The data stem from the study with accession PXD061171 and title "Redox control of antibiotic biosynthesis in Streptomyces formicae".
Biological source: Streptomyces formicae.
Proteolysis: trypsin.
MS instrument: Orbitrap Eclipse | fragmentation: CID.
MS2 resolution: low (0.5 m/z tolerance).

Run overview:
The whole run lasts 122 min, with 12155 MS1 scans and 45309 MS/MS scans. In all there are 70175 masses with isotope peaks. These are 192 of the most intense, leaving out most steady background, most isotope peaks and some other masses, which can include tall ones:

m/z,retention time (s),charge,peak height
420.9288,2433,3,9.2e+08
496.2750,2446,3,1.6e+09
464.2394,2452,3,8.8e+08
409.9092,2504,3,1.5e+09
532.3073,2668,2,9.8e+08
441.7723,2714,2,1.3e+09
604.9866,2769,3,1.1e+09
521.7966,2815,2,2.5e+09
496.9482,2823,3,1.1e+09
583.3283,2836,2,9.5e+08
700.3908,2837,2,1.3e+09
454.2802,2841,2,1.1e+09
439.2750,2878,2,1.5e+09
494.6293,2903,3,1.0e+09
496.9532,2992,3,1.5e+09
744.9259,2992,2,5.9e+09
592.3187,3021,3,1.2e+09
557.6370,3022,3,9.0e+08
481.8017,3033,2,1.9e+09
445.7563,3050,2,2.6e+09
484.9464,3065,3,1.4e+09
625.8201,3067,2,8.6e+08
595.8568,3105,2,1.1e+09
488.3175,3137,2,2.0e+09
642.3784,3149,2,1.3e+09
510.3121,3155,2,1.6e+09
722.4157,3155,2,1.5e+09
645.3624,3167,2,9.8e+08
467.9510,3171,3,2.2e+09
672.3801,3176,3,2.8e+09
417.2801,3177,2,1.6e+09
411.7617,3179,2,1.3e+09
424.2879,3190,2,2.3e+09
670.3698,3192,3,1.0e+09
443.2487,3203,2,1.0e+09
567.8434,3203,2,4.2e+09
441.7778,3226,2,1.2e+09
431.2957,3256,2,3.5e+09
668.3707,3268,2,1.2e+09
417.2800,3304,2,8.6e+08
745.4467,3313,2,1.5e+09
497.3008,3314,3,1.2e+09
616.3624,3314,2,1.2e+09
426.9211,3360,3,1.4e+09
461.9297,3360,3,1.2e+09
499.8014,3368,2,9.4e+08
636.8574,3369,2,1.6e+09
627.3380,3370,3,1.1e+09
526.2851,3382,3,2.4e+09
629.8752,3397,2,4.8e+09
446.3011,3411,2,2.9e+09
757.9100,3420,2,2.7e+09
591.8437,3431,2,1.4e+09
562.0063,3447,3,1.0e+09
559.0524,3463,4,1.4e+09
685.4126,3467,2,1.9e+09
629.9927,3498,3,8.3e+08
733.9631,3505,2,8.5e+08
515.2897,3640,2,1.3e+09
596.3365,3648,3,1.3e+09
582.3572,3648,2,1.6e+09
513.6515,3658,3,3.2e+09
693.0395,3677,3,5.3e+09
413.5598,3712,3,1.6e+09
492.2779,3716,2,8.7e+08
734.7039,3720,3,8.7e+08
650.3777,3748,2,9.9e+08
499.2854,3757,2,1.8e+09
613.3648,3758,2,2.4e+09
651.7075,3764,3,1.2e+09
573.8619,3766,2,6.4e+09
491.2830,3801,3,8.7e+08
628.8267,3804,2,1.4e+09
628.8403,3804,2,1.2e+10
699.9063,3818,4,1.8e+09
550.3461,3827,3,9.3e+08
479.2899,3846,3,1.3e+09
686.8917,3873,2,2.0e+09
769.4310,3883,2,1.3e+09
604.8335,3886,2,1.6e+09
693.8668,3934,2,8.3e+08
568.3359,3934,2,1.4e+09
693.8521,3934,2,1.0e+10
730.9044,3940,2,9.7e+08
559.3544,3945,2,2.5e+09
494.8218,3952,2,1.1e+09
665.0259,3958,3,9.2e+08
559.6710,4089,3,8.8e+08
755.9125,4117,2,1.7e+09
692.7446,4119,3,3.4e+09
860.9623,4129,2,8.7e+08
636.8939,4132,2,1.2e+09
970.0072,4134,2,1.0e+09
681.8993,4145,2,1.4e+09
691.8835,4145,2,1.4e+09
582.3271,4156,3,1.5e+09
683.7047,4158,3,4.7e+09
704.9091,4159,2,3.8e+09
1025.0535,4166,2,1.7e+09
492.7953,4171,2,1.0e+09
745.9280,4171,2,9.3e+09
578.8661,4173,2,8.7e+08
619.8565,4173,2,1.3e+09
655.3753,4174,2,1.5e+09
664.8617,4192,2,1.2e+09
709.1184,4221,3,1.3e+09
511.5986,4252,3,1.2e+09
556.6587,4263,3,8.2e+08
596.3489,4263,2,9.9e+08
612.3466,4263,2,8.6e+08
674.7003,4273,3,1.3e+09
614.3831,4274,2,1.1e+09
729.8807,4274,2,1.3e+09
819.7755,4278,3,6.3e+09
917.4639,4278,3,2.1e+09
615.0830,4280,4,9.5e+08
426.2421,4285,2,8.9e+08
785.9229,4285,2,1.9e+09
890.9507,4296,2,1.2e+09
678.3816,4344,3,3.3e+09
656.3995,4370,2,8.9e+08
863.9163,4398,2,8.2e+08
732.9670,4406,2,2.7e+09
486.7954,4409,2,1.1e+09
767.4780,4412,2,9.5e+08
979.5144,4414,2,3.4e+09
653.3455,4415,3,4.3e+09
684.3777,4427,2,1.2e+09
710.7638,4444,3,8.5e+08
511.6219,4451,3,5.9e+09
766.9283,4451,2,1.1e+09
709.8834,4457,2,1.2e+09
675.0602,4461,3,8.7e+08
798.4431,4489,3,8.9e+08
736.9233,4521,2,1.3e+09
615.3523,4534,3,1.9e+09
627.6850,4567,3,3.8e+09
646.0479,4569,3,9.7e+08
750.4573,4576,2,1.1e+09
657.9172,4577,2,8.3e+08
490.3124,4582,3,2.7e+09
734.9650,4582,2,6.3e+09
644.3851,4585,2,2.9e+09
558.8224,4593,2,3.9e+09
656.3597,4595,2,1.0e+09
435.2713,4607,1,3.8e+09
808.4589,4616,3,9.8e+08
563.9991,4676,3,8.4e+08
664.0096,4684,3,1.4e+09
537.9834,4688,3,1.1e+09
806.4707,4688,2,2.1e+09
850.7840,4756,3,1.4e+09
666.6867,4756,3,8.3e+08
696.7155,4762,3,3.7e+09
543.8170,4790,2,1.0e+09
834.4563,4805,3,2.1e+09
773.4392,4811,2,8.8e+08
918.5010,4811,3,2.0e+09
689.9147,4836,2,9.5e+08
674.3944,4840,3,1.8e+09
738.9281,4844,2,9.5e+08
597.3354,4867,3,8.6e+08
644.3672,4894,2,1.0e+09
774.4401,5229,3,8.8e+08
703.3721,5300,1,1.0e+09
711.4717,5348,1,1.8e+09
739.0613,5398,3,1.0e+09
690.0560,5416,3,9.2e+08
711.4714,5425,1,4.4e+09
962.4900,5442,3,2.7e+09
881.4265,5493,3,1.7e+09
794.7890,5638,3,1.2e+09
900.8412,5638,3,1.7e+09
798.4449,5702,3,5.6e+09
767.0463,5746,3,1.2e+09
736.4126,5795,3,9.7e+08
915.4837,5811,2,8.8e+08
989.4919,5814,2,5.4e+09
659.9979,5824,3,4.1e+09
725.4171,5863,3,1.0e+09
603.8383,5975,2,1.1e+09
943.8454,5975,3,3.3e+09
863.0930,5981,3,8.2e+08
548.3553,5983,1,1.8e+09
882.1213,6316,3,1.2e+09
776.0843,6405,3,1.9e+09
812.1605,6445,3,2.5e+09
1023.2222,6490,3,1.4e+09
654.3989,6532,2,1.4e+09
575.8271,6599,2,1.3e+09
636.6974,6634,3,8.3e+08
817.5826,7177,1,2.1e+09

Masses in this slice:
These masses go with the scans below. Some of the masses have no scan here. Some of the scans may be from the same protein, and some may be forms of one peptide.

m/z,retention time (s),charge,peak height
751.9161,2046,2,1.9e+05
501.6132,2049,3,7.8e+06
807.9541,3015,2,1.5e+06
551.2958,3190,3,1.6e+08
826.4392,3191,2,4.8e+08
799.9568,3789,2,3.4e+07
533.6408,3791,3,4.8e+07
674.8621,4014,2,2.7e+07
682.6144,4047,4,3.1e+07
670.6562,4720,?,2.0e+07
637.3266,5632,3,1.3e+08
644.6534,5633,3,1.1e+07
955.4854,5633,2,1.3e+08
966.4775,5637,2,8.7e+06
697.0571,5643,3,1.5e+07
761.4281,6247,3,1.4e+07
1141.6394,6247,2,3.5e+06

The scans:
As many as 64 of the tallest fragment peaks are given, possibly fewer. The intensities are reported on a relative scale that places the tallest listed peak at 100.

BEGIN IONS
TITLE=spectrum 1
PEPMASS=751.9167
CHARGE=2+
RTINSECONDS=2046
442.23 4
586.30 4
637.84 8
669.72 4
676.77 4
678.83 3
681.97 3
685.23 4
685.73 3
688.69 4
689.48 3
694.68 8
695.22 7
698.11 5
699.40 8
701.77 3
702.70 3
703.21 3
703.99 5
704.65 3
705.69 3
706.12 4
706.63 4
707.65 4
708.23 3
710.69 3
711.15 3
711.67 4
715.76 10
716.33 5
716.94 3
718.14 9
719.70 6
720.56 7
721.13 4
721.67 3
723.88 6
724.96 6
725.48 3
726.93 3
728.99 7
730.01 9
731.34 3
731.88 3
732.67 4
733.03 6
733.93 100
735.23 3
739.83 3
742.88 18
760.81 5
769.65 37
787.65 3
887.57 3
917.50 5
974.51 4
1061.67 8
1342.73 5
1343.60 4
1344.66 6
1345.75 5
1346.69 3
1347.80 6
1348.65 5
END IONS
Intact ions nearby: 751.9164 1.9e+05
Ions assigned: y6 = 586.30 | y9 +TTV = 887.57 | y10 +S = 974.51 | y11 +S = 1061.67 | b1 +[TMTpro]-H = 442.23 | b6 = 917.50 | b4-H2O = 699.40 | p-H2O²⁺ = 742.88
Candidate peptides:
1. [TMTpro]-HSSTTVPTAAAR, probability 0.99

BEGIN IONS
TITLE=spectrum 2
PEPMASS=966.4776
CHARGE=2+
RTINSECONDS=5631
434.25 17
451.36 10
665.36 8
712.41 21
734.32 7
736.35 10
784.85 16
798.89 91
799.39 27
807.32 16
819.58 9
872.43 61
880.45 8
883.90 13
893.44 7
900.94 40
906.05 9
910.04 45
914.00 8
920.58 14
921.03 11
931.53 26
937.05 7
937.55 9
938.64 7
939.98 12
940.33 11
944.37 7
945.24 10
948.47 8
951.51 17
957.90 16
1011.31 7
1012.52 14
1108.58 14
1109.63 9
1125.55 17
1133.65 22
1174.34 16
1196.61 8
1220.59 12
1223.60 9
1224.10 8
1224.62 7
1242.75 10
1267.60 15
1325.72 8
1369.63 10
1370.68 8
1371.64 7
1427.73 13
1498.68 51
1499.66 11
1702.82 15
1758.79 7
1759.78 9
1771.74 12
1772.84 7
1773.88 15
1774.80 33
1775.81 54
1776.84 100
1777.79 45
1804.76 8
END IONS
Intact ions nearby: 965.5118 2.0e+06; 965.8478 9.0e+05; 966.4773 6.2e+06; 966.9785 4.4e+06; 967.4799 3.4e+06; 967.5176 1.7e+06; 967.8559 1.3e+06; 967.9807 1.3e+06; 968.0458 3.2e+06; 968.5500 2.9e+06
Ions assigned: y6 = 712.41 | y7 +S = 799.39 | y9 +NV = 1012.52 | y10 +L = 1125.55 | y11 +A = 1196.61 | y12 +A = 1267.60 | y14 +AC[Carbamidomethyl] = 1498.68 | b1 +[TMTpro]-E = 434.25 | b3 +AC[Carbamidomethyl] = 665.36 | b4 +A = 736.35 | b5 +A = 807.32 | b6 +L = 920.58 | b8 +NV = 1133.65 | b9 +S = 1220.59 | y8-H2O = 880.45 | y10-NH3 = 1108.58 | y13 or b11-H2O = 1427.73 | y10-NH3+i = 1109.63 | y14+i = 1499.66
Candidate peptides:
1. [TMTpro]-EAC[Carbamidomethyl]AALNVSPQEFGL plus a sodium ion in place of a proton (+21.982 Da), site not determined, probability 0.90

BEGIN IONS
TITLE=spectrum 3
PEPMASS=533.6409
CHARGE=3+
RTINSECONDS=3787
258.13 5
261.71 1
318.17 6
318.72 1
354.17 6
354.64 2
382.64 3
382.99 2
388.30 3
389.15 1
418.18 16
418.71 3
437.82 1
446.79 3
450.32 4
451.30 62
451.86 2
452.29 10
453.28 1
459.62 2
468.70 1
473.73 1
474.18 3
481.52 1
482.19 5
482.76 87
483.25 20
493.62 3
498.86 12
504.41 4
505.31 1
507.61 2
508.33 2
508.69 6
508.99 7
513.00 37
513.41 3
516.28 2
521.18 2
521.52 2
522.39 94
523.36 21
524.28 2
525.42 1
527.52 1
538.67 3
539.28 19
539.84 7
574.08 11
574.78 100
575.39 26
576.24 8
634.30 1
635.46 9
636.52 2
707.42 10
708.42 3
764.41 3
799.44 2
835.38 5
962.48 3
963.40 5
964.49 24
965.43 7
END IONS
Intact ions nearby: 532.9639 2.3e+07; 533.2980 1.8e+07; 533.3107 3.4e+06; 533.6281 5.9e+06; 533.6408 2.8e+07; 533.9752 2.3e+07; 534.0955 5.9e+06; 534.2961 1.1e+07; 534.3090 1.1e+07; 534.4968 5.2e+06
Ions assigned: y1 +K[TMTpro] = 451.30 | y2 +A = 522.39 | y3 +I = 635.46 | y4 +E = 764.41 | y4²⁺ = 382.99 | y5²⁺ +Q = 446.79 | b4 = 707.42 | b4²⁺ = 354.17 | b5 +Q = 835.38 | b5²⁺ = 418.18 | b6 +E = 964.49 | b6²⁺ = 482.76 | b8²⁺ +IA = 574.78 | y2-H2O = 504.41 | y2+i = 523.36 | y3+i = 636.52 | b4+i = 708.42 | b6+i = 965.43
Candidate peptides:
1. [TMTpro]-AEAMQEIAK[TMTpro], probability 0.99

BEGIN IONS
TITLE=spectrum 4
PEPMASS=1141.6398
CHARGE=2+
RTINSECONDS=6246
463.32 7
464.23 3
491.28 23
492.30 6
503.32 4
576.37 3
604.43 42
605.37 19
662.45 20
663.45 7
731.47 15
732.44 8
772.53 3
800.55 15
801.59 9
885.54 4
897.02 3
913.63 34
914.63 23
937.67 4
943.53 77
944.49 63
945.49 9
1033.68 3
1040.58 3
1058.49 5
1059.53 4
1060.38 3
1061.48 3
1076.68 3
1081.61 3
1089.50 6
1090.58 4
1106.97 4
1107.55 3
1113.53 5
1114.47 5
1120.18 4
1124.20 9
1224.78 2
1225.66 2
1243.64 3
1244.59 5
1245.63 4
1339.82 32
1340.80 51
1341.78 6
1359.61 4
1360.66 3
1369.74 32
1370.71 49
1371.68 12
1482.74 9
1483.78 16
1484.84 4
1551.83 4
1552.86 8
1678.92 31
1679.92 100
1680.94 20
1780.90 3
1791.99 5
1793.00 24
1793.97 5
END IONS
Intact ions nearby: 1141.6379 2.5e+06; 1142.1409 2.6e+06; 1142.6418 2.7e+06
Ions assigned: y5 = 503.32 | y7 +VE = 731.47 | y9 +PD = 943.53 | y10 +D = 1058.49 | y13 +PTL = 1369.74 | y14 +L = 1482.74 | y16 +PV = 1678.92 | y17 +L = 1791.99 | b1 +[TMTpro]-W = 491.28 | b2 +L = 604.43 | b4 +PV = 800.55 | b5 +L = 913.63 | b8 +PTL = 1224.78 | b9 +D = 1339.82 | b11 +PD = 1551.83 | y10-H2O = 1040.58 | a1 = 463.32 | a2 = 576.37 | a4 = 772.53 | a5 = 885.54 | b1+i = 492.30 | b2+i = 605.37 | y7+i = 732.44 | b4+i = 801.59 | b5+i = 914.63 | y10+i = 1059.53
Candidate peptides:
1. [TMTpro]-WLPVLPTLDPDVEGAVTR, probability 0.90

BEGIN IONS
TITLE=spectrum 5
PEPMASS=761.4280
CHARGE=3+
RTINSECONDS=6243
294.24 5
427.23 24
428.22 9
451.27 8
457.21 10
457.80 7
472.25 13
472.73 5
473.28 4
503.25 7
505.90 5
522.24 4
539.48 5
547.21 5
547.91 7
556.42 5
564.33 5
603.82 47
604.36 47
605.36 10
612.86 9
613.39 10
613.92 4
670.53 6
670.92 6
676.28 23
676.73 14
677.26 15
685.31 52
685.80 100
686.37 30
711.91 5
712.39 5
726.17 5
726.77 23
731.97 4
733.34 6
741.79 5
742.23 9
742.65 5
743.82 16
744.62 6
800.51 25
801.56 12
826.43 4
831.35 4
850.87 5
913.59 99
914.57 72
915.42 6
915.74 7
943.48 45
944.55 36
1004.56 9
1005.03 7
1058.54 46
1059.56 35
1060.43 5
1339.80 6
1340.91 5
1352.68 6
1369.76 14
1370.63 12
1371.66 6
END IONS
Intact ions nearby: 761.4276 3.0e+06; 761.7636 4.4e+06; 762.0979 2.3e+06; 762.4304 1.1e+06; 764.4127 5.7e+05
The same neutral mass as scan 4, in a different charge state and at about the same time. Recurring here: that scan's b2, b4, b5, b9, y5, y9, y10 and y13.
Ions assigned: y5 = 503.25 | y9 = 943.48 | y9²⁺ = 472.25 | y10 +D = 1058.54 | y13 +PTL = 1369.76 | y13²⁺ = 685.80 | y14²⁺ +L = 742.23 | b2 +[TMTpro]-WL = 604.36 | b4 +PV = 800.51 | b5 +L = 913.59 | b8²⁺ +PTL = 612.86 | b9 +D = 1339.80 | b9²⁺ = 670.53 | y13-NH3 = 1352.68 | y13-H2O²⁺ = 676.28 | b2+i = 605.36 | b4+i = 801.56 | b5+i = 914.57 | y10+i = 1059.56 | b9+i = 1340.91 | y13+i = 1370.63
Candidate peptides:
1. [TMTpro]-WLPVLPTLDPDVEGAVTR, probability 0.90

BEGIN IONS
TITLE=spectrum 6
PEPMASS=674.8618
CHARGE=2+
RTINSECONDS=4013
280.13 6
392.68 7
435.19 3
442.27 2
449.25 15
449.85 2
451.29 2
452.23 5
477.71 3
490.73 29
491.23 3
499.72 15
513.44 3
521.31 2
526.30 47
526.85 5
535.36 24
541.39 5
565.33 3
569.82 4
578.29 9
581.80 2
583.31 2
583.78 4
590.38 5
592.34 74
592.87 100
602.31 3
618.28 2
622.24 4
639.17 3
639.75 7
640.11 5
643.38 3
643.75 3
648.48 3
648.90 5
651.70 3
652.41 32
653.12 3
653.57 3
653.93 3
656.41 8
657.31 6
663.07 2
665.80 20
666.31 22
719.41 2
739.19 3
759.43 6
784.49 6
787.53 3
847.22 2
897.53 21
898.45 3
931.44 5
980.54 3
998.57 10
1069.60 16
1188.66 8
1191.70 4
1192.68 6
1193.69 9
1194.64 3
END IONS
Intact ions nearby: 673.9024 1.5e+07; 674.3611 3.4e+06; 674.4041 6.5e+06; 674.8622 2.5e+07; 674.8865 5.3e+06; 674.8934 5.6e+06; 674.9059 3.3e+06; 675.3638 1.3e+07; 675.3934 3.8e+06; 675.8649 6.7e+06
Ions assigned: y2 +NF = 280.13 | y4 +TA = 452.23 | y5 +L = 565.33 | b1 +[TMTpro]-H = 442.27 | b2 +V = 541.39 | b3 +D = 656.41 | b4 +Q = 784.49 | b5 +L = 897.53 | b5²⁺ = 449.25 | b6 +T = 998.57 | b6²⁺ = 499.72 | b7 +A = 1069.60 | b7²⁺ = 535.36 | b8²⁺ +N = 592.34 | y4-NH3 = 435.19 | b6-H2O = 980.54 | b7-H2O²⁺ = 526.30 | a2 = 513.44 | p-H2O²⁺ = 665.80 | b5+i = 898.45
Candidate peptides:
1. [TMTpro]-HVDQLTANF, probability 0.99

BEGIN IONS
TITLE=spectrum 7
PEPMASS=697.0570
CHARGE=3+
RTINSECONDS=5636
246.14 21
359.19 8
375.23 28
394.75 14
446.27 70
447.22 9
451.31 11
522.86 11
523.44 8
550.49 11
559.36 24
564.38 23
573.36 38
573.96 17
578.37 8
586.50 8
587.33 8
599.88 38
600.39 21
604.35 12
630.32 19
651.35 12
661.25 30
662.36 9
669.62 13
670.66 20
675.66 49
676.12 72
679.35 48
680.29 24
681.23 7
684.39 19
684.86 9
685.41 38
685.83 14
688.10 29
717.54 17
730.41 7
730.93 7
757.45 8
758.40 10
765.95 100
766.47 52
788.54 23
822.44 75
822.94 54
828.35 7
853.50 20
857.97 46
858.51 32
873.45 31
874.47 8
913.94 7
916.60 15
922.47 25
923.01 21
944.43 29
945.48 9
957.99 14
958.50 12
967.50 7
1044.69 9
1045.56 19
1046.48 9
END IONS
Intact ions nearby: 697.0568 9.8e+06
Ions assigned: y2 +AR = 246.14 | y3 +E = 375.23 | y4 +A = 446.27 | y5 +I = 559.36 | y6 +A = 630.32 | y7 +Q = 758.40 | y8 +D = 873.45 | y9 +A = 944.43 | y10 +T = 1045.56 | y10²⁺ = 523.44 | y12²⁺ +QQ = 651.35 | b3 +[TMTpro]-VLS = 604.35 | b4 +L = 717.54 | b4²⁺ = 359.19 | b5 +A = 788.54 | b6 +Q = 916.60 | b7 +Q = 1044.69 | b8²⁺ +T = 573.36 | b11²⁺ +ADQ = 730.41 | b12²⁺ +A = 765.95 | b13²⁺ +I = 822.44 | b14²⁺ +A = 857.97 | b15²⁺ +E = 922.47 | b16²⁺ +A = 957.99 | b3-H2O = 586.50 | b8-H2O²⁺ = 564.38 | b9-H2O²⁺ = 599.88 | y4+i = 447.22 | y8+i = 874.47 | y9+i = 945.48 | y10+i = 1046.48
Candidate peptides:
1. [TMTpro]-VLSLAQQTADQAIAEAR, probability 0.99

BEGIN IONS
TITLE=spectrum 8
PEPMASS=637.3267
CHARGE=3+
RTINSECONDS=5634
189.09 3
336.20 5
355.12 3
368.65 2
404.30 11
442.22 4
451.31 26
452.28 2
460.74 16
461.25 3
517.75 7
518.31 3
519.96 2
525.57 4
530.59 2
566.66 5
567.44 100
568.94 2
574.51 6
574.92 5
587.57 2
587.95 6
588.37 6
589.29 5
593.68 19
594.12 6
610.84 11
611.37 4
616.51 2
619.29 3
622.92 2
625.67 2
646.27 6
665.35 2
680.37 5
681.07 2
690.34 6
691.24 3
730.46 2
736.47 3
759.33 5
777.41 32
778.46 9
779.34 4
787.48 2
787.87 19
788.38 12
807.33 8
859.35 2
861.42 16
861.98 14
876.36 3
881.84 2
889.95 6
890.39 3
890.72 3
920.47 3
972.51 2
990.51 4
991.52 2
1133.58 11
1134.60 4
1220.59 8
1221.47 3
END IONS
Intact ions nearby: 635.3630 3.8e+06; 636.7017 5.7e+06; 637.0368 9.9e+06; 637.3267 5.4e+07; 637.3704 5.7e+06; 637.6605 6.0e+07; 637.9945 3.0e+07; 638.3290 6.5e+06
Compared with scan 2, this peptide measures about 21.98 Da lighter. The peaks in common include that scan's b3, b4, b5, b6, b8 and b9. Shifted by that mass: that scan's y6 to 690.34, y7 to 777.41, y9 to 990.51.
Ions assigned: y2 +GL = 189.09 | y3 +F = 336.20 | y6 +PQE = 690.34 | y7 +S = 777.41 | y8 +V = 876.36 | y9 +N = 990.51 | b3 +[TMTpro]-EAC[Carbamidomethyl] = 665.35 | b4 +A = 736.47 | b5 +A = 807.33 | b5²⁺ = 404.30 | b6 +L = 920.47 | b6²⁺ = 460.74 | b7²⁺ +N = 517.75 | b8 +V = 1133.58 | b8²⁺ = 567.44 | b9 +S = 1220.59 | b9²⁺ = 610.84 | b12²⁺ +PQE = 787.87 | b13²⁺ +F = 861.42 | b14²⁺ +G = 889.95 | y7-H2O = 759.33 | y6+i = 691.24 | y7+i = 778.46 | y9+i = 991.52 | b8+i = 1134.60 | b9+i = 1221.47
Candidate peptides:
1. [TMTpro]-EAC[Carbamidomethyl]AALNVSPQEFGL, probability 0.99

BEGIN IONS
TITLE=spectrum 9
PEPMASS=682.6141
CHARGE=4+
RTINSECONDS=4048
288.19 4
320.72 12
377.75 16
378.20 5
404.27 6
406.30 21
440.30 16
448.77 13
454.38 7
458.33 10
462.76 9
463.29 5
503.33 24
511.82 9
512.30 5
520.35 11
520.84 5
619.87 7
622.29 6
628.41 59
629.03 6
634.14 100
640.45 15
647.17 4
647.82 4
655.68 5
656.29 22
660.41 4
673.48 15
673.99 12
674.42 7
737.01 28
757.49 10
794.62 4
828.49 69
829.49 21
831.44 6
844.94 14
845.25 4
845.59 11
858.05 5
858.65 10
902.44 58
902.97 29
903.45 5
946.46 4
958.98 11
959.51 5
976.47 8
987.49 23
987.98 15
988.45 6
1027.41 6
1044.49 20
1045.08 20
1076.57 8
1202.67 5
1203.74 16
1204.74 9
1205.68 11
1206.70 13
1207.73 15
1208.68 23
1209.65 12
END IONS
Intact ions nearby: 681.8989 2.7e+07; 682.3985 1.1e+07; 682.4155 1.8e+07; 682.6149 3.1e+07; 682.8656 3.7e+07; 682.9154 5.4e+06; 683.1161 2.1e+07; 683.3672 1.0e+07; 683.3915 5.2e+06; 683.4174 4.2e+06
Ions assigned: y4 = 458.33 | y8 = 828.49 | y13²⁺ = 737.01 | y16²⁺ +DTD = 902.44 | y17²⁺ +I = 958.98 | y18²⁺ +G = 987.49 | y19²⁺ +N = 1044.49 | b1 +[TMTpro]-V = 404.27 | b2 +V = 503.33 | b3 +H = 640.45 | b3²⁺ = 320.72 | b4²⁺ +N = 377.75 | b5²⁺ +G = 406.30 | b6²⁺ +I = 462.76 | b7²⁺ +D = 520.35 | b9²⁺ +TD = 628.41 | b14³⁺ = 634.14 | b16²⁺ +PG = 1027.41 | y4-H2O = 440.30 | y6-H2O = 656.29 | b11-H2O²⁺ or b18³⁺ = 757.49 | y15²⁺ or b12²⁺ = 844.94 | y8+i = 829.49
Candidate peptides:
1. [TMTpro]-VVHNGIDTDLYRPDPGTDVLAR, probability 0.99

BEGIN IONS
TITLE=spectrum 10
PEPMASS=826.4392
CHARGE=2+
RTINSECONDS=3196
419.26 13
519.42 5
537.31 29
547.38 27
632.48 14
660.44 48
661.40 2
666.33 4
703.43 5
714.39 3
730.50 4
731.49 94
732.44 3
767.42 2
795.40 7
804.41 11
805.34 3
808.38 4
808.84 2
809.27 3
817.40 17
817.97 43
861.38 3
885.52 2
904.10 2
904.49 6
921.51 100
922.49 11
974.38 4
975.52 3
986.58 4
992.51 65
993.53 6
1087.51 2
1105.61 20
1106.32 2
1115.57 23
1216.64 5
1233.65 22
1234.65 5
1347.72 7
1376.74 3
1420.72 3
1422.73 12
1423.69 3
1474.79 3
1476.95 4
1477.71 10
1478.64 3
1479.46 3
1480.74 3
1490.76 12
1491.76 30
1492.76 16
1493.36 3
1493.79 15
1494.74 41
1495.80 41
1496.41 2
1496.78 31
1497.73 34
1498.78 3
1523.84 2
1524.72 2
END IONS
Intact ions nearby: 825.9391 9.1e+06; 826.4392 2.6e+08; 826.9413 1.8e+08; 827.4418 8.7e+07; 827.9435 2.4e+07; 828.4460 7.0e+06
Ions assigned: y5 = 537.31 | y6 +E = 666.33 | y7 +T = 767.42 | y9 +PG = 921.51 | y10 +A = 992.51 | y11 +I = 1105.61 | y12 +Q = 1233.65 | b1 +[TMTpro]-N = 419.26 | b2 +Q = 547.38 | b3 +I = 660.44 | b4 +A = 731.49 | b6 +PG = 885.52 | b7 +T = 986.58 | b8 +E = 1115.57 | b11 +GGF = 1376.74 | b12 +T = 1477.71 | y9-NH3 = 904.49 | y12-NH3 = 1216.64 | b4-NH3 = 714.39 | a3 = 632.48 | a4 = 703.43 | p-H2O²⁺ = 817.40 | b3+i = 661.40 | b4+i = 732.44 | y9+i = 922.49 | y10+i = 993.53 | y12+i = 1234.65 | b12+i = 1478.64
Candidate peptides:
1. [TMTpro]-NQIAPGTEGGFTR, probability 0.99

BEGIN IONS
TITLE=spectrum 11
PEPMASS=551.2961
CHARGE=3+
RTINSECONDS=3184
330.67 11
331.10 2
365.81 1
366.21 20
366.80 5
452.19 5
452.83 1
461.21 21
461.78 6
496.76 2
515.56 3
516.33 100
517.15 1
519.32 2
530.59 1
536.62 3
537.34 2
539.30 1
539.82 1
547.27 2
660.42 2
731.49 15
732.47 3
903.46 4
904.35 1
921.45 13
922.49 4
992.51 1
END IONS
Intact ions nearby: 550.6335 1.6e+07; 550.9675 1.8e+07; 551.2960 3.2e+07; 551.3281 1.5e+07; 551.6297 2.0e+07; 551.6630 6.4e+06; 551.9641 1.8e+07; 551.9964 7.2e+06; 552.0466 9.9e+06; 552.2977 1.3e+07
The same neutral mass as scan 10, at another charge and at about the same time. The peaks in common include that scan's b3, b4, y5, y9 and y10.
Ions assigned: y5 = 537.34 | y9 = 921.45 | y9²⁺ = 461.21 | y10 +A = 992.51 | y10²⁺ = 496.76 | b3 +[TMTpro]-NQI = 660.42 | b3²⁺ = 330.67 | b4 +A = 731.49 | b4²⁺ = 366.21 | y9-H2O = 903.46 | y9-H2O²⁺ = 452.19 | b4+i = 732.47 | y9-H2O+i = 904.35 | y9+i = 922.49
Candidate peptides:
1. [TMTpro]-NQIAPGTEGGFTR, probability 0.90

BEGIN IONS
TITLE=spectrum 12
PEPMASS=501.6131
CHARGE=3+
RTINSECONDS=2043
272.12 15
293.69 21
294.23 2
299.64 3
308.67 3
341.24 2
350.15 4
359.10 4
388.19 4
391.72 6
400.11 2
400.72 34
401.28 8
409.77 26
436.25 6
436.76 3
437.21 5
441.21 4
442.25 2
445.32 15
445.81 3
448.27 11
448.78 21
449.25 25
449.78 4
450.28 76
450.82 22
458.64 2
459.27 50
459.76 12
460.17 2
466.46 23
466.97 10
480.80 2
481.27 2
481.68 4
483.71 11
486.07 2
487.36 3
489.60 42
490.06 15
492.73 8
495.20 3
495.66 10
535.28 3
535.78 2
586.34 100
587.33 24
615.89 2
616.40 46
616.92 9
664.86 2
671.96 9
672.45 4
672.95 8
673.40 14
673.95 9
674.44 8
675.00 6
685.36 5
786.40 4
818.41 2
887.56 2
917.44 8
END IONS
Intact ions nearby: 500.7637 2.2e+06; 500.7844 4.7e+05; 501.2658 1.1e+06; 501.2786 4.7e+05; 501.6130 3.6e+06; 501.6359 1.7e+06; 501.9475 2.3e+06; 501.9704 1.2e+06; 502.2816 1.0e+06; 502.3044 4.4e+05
Same neutral mass as scan 1, at another charge and at about the same time. The peaks in common include scan 1's b6, y6 and y9.
Ions assigned: y4 = 388.19 | y5 +T = 489.60 | y6 +P = 586.34 | y6²⁺ = 293.69 | y7 +V = 685.36 | y8 +T = 786.40 | y9 +T = 887.56 | b3 +[TMTpro]-HSS = 616.40 | b5 +TT = 818.41 | b5²⁺ = 409.77 | b6 +V = 917.44 | b6²⁺ = 459.27 | b11²⁺ = 664.86 | b6-H2O²⁺ = 450.28 | p-H2O³⁺ = 495.66 | y6+i = 587.33
Candidate peptides:
1. [TMTpro]-HSSTTVPTAAAR, probability 0.99

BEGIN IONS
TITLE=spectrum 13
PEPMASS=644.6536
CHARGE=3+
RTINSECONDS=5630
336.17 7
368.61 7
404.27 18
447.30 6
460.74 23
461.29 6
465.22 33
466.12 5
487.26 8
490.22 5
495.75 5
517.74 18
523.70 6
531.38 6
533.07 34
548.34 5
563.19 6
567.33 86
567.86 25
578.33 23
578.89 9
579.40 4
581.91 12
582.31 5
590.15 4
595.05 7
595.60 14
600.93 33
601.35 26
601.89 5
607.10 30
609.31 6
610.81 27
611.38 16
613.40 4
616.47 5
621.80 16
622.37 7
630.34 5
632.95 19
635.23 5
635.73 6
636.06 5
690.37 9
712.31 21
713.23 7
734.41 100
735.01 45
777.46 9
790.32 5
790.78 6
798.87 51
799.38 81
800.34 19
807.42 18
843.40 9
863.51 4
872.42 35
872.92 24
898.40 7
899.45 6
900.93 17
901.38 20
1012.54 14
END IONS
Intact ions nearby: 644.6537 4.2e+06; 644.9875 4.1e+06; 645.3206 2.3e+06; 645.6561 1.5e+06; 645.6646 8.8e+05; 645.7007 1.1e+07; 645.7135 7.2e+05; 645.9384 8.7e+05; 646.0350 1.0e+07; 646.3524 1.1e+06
Ions assigned: y3 +FGL = 336.17 | y6 +PQE[Cation:Na] = 712.31 | y7 +S = 799.38 | y8 +V = 898.40 | y9 +N = 1012.54 | b5 = 807.42 | b7²⁺ +LN = 517.74 | b8²⁺ +V = 567.33 | b9²⁺ +S = 610.81 | b12²⁺ +PQE[Cation:Na] = 798.87 | b13²⁺ +F = 872.42 | b14²⁺ +G = 901.38 | y6+i = 713.23 | y7+i = 800.34
Candidate peptides:
1. [TMTpro]-EAC[Carbamidomethyl]AALNVSPQEFGL plus a sodium ion in place of a proton (+21.982 Da), site not determined, probability 0.40

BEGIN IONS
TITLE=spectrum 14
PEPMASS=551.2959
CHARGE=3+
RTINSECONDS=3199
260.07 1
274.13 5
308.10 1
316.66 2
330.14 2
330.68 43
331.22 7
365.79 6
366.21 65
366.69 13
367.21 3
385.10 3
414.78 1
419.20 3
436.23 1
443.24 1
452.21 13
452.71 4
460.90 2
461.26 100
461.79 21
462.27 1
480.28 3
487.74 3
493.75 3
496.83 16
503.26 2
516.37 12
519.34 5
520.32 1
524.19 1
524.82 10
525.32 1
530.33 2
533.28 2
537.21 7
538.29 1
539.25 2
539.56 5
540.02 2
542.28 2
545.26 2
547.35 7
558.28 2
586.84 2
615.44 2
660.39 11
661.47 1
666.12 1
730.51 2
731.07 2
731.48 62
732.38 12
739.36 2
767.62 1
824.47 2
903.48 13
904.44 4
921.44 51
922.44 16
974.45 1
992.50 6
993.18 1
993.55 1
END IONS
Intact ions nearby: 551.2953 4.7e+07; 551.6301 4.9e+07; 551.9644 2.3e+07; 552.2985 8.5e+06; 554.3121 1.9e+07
The same precursor as scan 11 and at about the same time. Shared peaks include scan 11's b3²⁺, b4, b4²⁺, y5, y9, y9²⁺, y10 and y10²⁺.
Ions assigned: y4 = 480.28 | y5 +G = 537.21 | y9 = 921.44 | y9²⁺ = 461.26 | y10 +A = 992.50 | y10²⁺ = 496.83 | b1 +[TMTpro]-N = 419.20 | b2 +Q = 547.35 | b3 +I = 660.39 | b3²⁺ = 330.68 | b4 +A = 731.48 | b4²⁺ = 366.21 | b7²⁺ +PGT = 493.75 | b10²⁺ +EGG = 615.44 | y9-H2O = 903.48 | y9-H2O²⁺ = 452.21 | y10-H2O²⁺ = 487.74 | y5+i = 538.29 | b3+i = 661.47 | b4+i = 732.38 | y9+i = 922.44
Candidate peptides:
1. [TMTpro]-NQIAPGTEGGFTR, probability 0.99

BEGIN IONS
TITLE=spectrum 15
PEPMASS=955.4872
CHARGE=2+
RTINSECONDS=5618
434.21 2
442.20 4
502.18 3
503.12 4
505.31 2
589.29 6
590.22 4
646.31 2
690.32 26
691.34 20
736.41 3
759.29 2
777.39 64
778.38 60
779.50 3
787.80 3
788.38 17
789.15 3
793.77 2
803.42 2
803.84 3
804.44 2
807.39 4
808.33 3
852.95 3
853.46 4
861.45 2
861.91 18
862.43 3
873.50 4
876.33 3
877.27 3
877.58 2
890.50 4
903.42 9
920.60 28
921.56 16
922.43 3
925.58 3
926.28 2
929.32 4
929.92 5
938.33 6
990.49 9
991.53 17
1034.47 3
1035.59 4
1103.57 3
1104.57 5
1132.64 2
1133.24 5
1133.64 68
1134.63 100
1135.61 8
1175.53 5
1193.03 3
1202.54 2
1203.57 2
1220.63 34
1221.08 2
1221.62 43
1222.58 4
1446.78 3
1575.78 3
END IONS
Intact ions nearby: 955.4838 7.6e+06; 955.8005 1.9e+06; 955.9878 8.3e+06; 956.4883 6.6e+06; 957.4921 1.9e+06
The same neutral mass as scan 8, at another charge and at about the same time. The peaks in common include that scan's b4, b5, b6, b8, b9, y6, y7 and y9.
Ions assigned: y6 = 690.32 | y7 +S = 777.39 | y9 +NV = 990.49 | y10 +L = 1103.57 | b1 +[TMTpro]-E = 434.21 | b2 +A = 505.31 | b4 +C[Carbamidomethyl]A = 736.41 | b5 +A = 807.39 | b6 +L = 920.60 | b7 +N = 1034.47 | b8 +V = 1133.64 | b9 +S = 1220.63 | y7-H2O = 759.29 | b6-NH3 = 903.42 | b9-H2O = 1202.54 | b9-NH3 = 1203.57 | b5+i = 808.33 | b6+i = 921.56
Candidate peptides:
1. [TMTpro]-EAC[Carbamidomethyl]AALNVSPQEFGL, probability 0.99

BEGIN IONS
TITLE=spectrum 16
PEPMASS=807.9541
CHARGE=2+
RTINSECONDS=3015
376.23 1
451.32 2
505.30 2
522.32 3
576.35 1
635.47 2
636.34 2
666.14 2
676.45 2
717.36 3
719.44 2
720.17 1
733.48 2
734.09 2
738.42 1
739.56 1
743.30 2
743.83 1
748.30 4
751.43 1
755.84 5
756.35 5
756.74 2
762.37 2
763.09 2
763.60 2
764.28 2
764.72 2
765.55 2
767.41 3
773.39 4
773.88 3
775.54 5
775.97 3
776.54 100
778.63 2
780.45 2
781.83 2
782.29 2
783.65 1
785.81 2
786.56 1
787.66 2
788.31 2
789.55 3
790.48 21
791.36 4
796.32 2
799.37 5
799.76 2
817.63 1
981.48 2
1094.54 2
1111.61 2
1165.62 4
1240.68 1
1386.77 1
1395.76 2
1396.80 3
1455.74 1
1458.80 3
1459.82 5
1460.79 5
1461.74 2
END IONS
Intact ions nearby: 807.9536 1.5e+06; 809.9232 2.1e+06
Ions assigned: y1 +K[TMTpro] = 451.32 | y2 +A = 522.32
Candidate peptides:
1. [TMTpro]-AEAM[Oxidation]QEIAK[TMTpro], probability 0.90

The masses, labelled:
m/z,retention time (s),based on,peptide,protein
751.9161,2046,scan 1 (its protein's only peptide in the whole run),[TMTpro]-HSSTTVPTAAAR,DUF2470 domain-containing protein (A0A291QLU8) (rests on one peptide)
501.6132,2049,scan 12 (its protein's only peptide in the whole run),[TMTpro]-HSSTTVPTAAAR,DUF2470 domain-containing protein (A0A291QLU8) (rests on one peptide)
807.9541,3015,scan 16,[TMTpro]-AEAM[Oxidation]QEIAK[TMTpro],Putative tellurium resistance protein (A0A291QML5)
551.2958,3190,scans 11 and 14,[TMTpro]-NQIAPGTEGGFTR,Aconitate hydratase (A0A291QHG3)
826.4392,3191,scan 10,[TMTpro]-NQIAPGTEGGFTR,Aconitate hydratase (A0A291QHG3)
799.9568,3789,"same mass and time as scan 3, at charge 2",[TMTpro]-AEAMQEIAK[TMTpro],Putative tellurium resistance protein (A0A291QML5)
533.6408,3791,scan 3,[TMTpro]-AEAMQEIAK[TMTpro],Putative tellurium resistance protein (A0A291QML5)
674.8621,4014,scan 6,[TMTpro]-HVDQLTANF,Putative tellurium resistance protein (A0A291QML5)
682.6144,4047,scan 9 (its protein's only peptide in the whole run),[TMTpro]-VVHNGIDTDLYRPDPGTDVLAR,D-inositol 3-phosphate glycosyltransferase (A0A291QLR5) (rests on one peptide)
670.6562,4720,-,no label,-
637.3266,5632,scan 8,[TMTpro]-EAC[Carbamidomethyl]AALNVSPQEFGL,Putative tellurium resistance protein (A0A291QML5)
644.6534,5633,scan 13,"[TMTpro]-EAC[Carbamidomethyl]AALNVSPQEFGL, carrying a sodium ion in place of a proton (+21.982 Da) at an undetermined site (only a guess)","Putative tellurium resistance protein (A0A291QML5), if the peptide is right"
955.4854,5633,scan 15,[TMTpro]-EAC[Carbamidomethyl]AALNVSPQEFGL,Putative tellurium resistance protein (A0A291QML5)
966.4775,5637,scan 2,"[TMTpro]-EAC[Carbamidomethyl]AALNVSPQEFGL plus a sodium ion in place of a proton (+21.982 Da), site not determined",Putative tellurium resistance protein (A0A291QML5)
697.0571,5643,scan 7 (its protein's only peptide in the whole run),[TMTpro]-VLSLAQQTADQAIAEAR,Cell wall synthesis protein Wag31 (A0A291Q6F7) (rests on one peptide)
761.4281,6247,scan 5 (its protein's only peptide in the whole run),[TMTpro]-WLPVLPTLDPDVEGAVTR,"Transcriptional regulator, MarR family (A0A291QEU4) (rests on one peptide)"
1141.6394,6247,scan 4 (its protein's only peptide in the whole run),[TMTpro]-WLPVLPTLDPDVEGAVTR,"Transcriptional regulator, MarR family (A0A291QEU4) (rests on one peptide)"

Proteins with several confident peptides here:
- Scans 2, 3, 6, 8, 15 and 16: 3 peptides of Putative tellurium resistance protein (KY5_7943c, A0A291QML5). These scans cover residues 111-119, 124-132 and 167-181 of its 181 residues. Scan 13 may belong here too.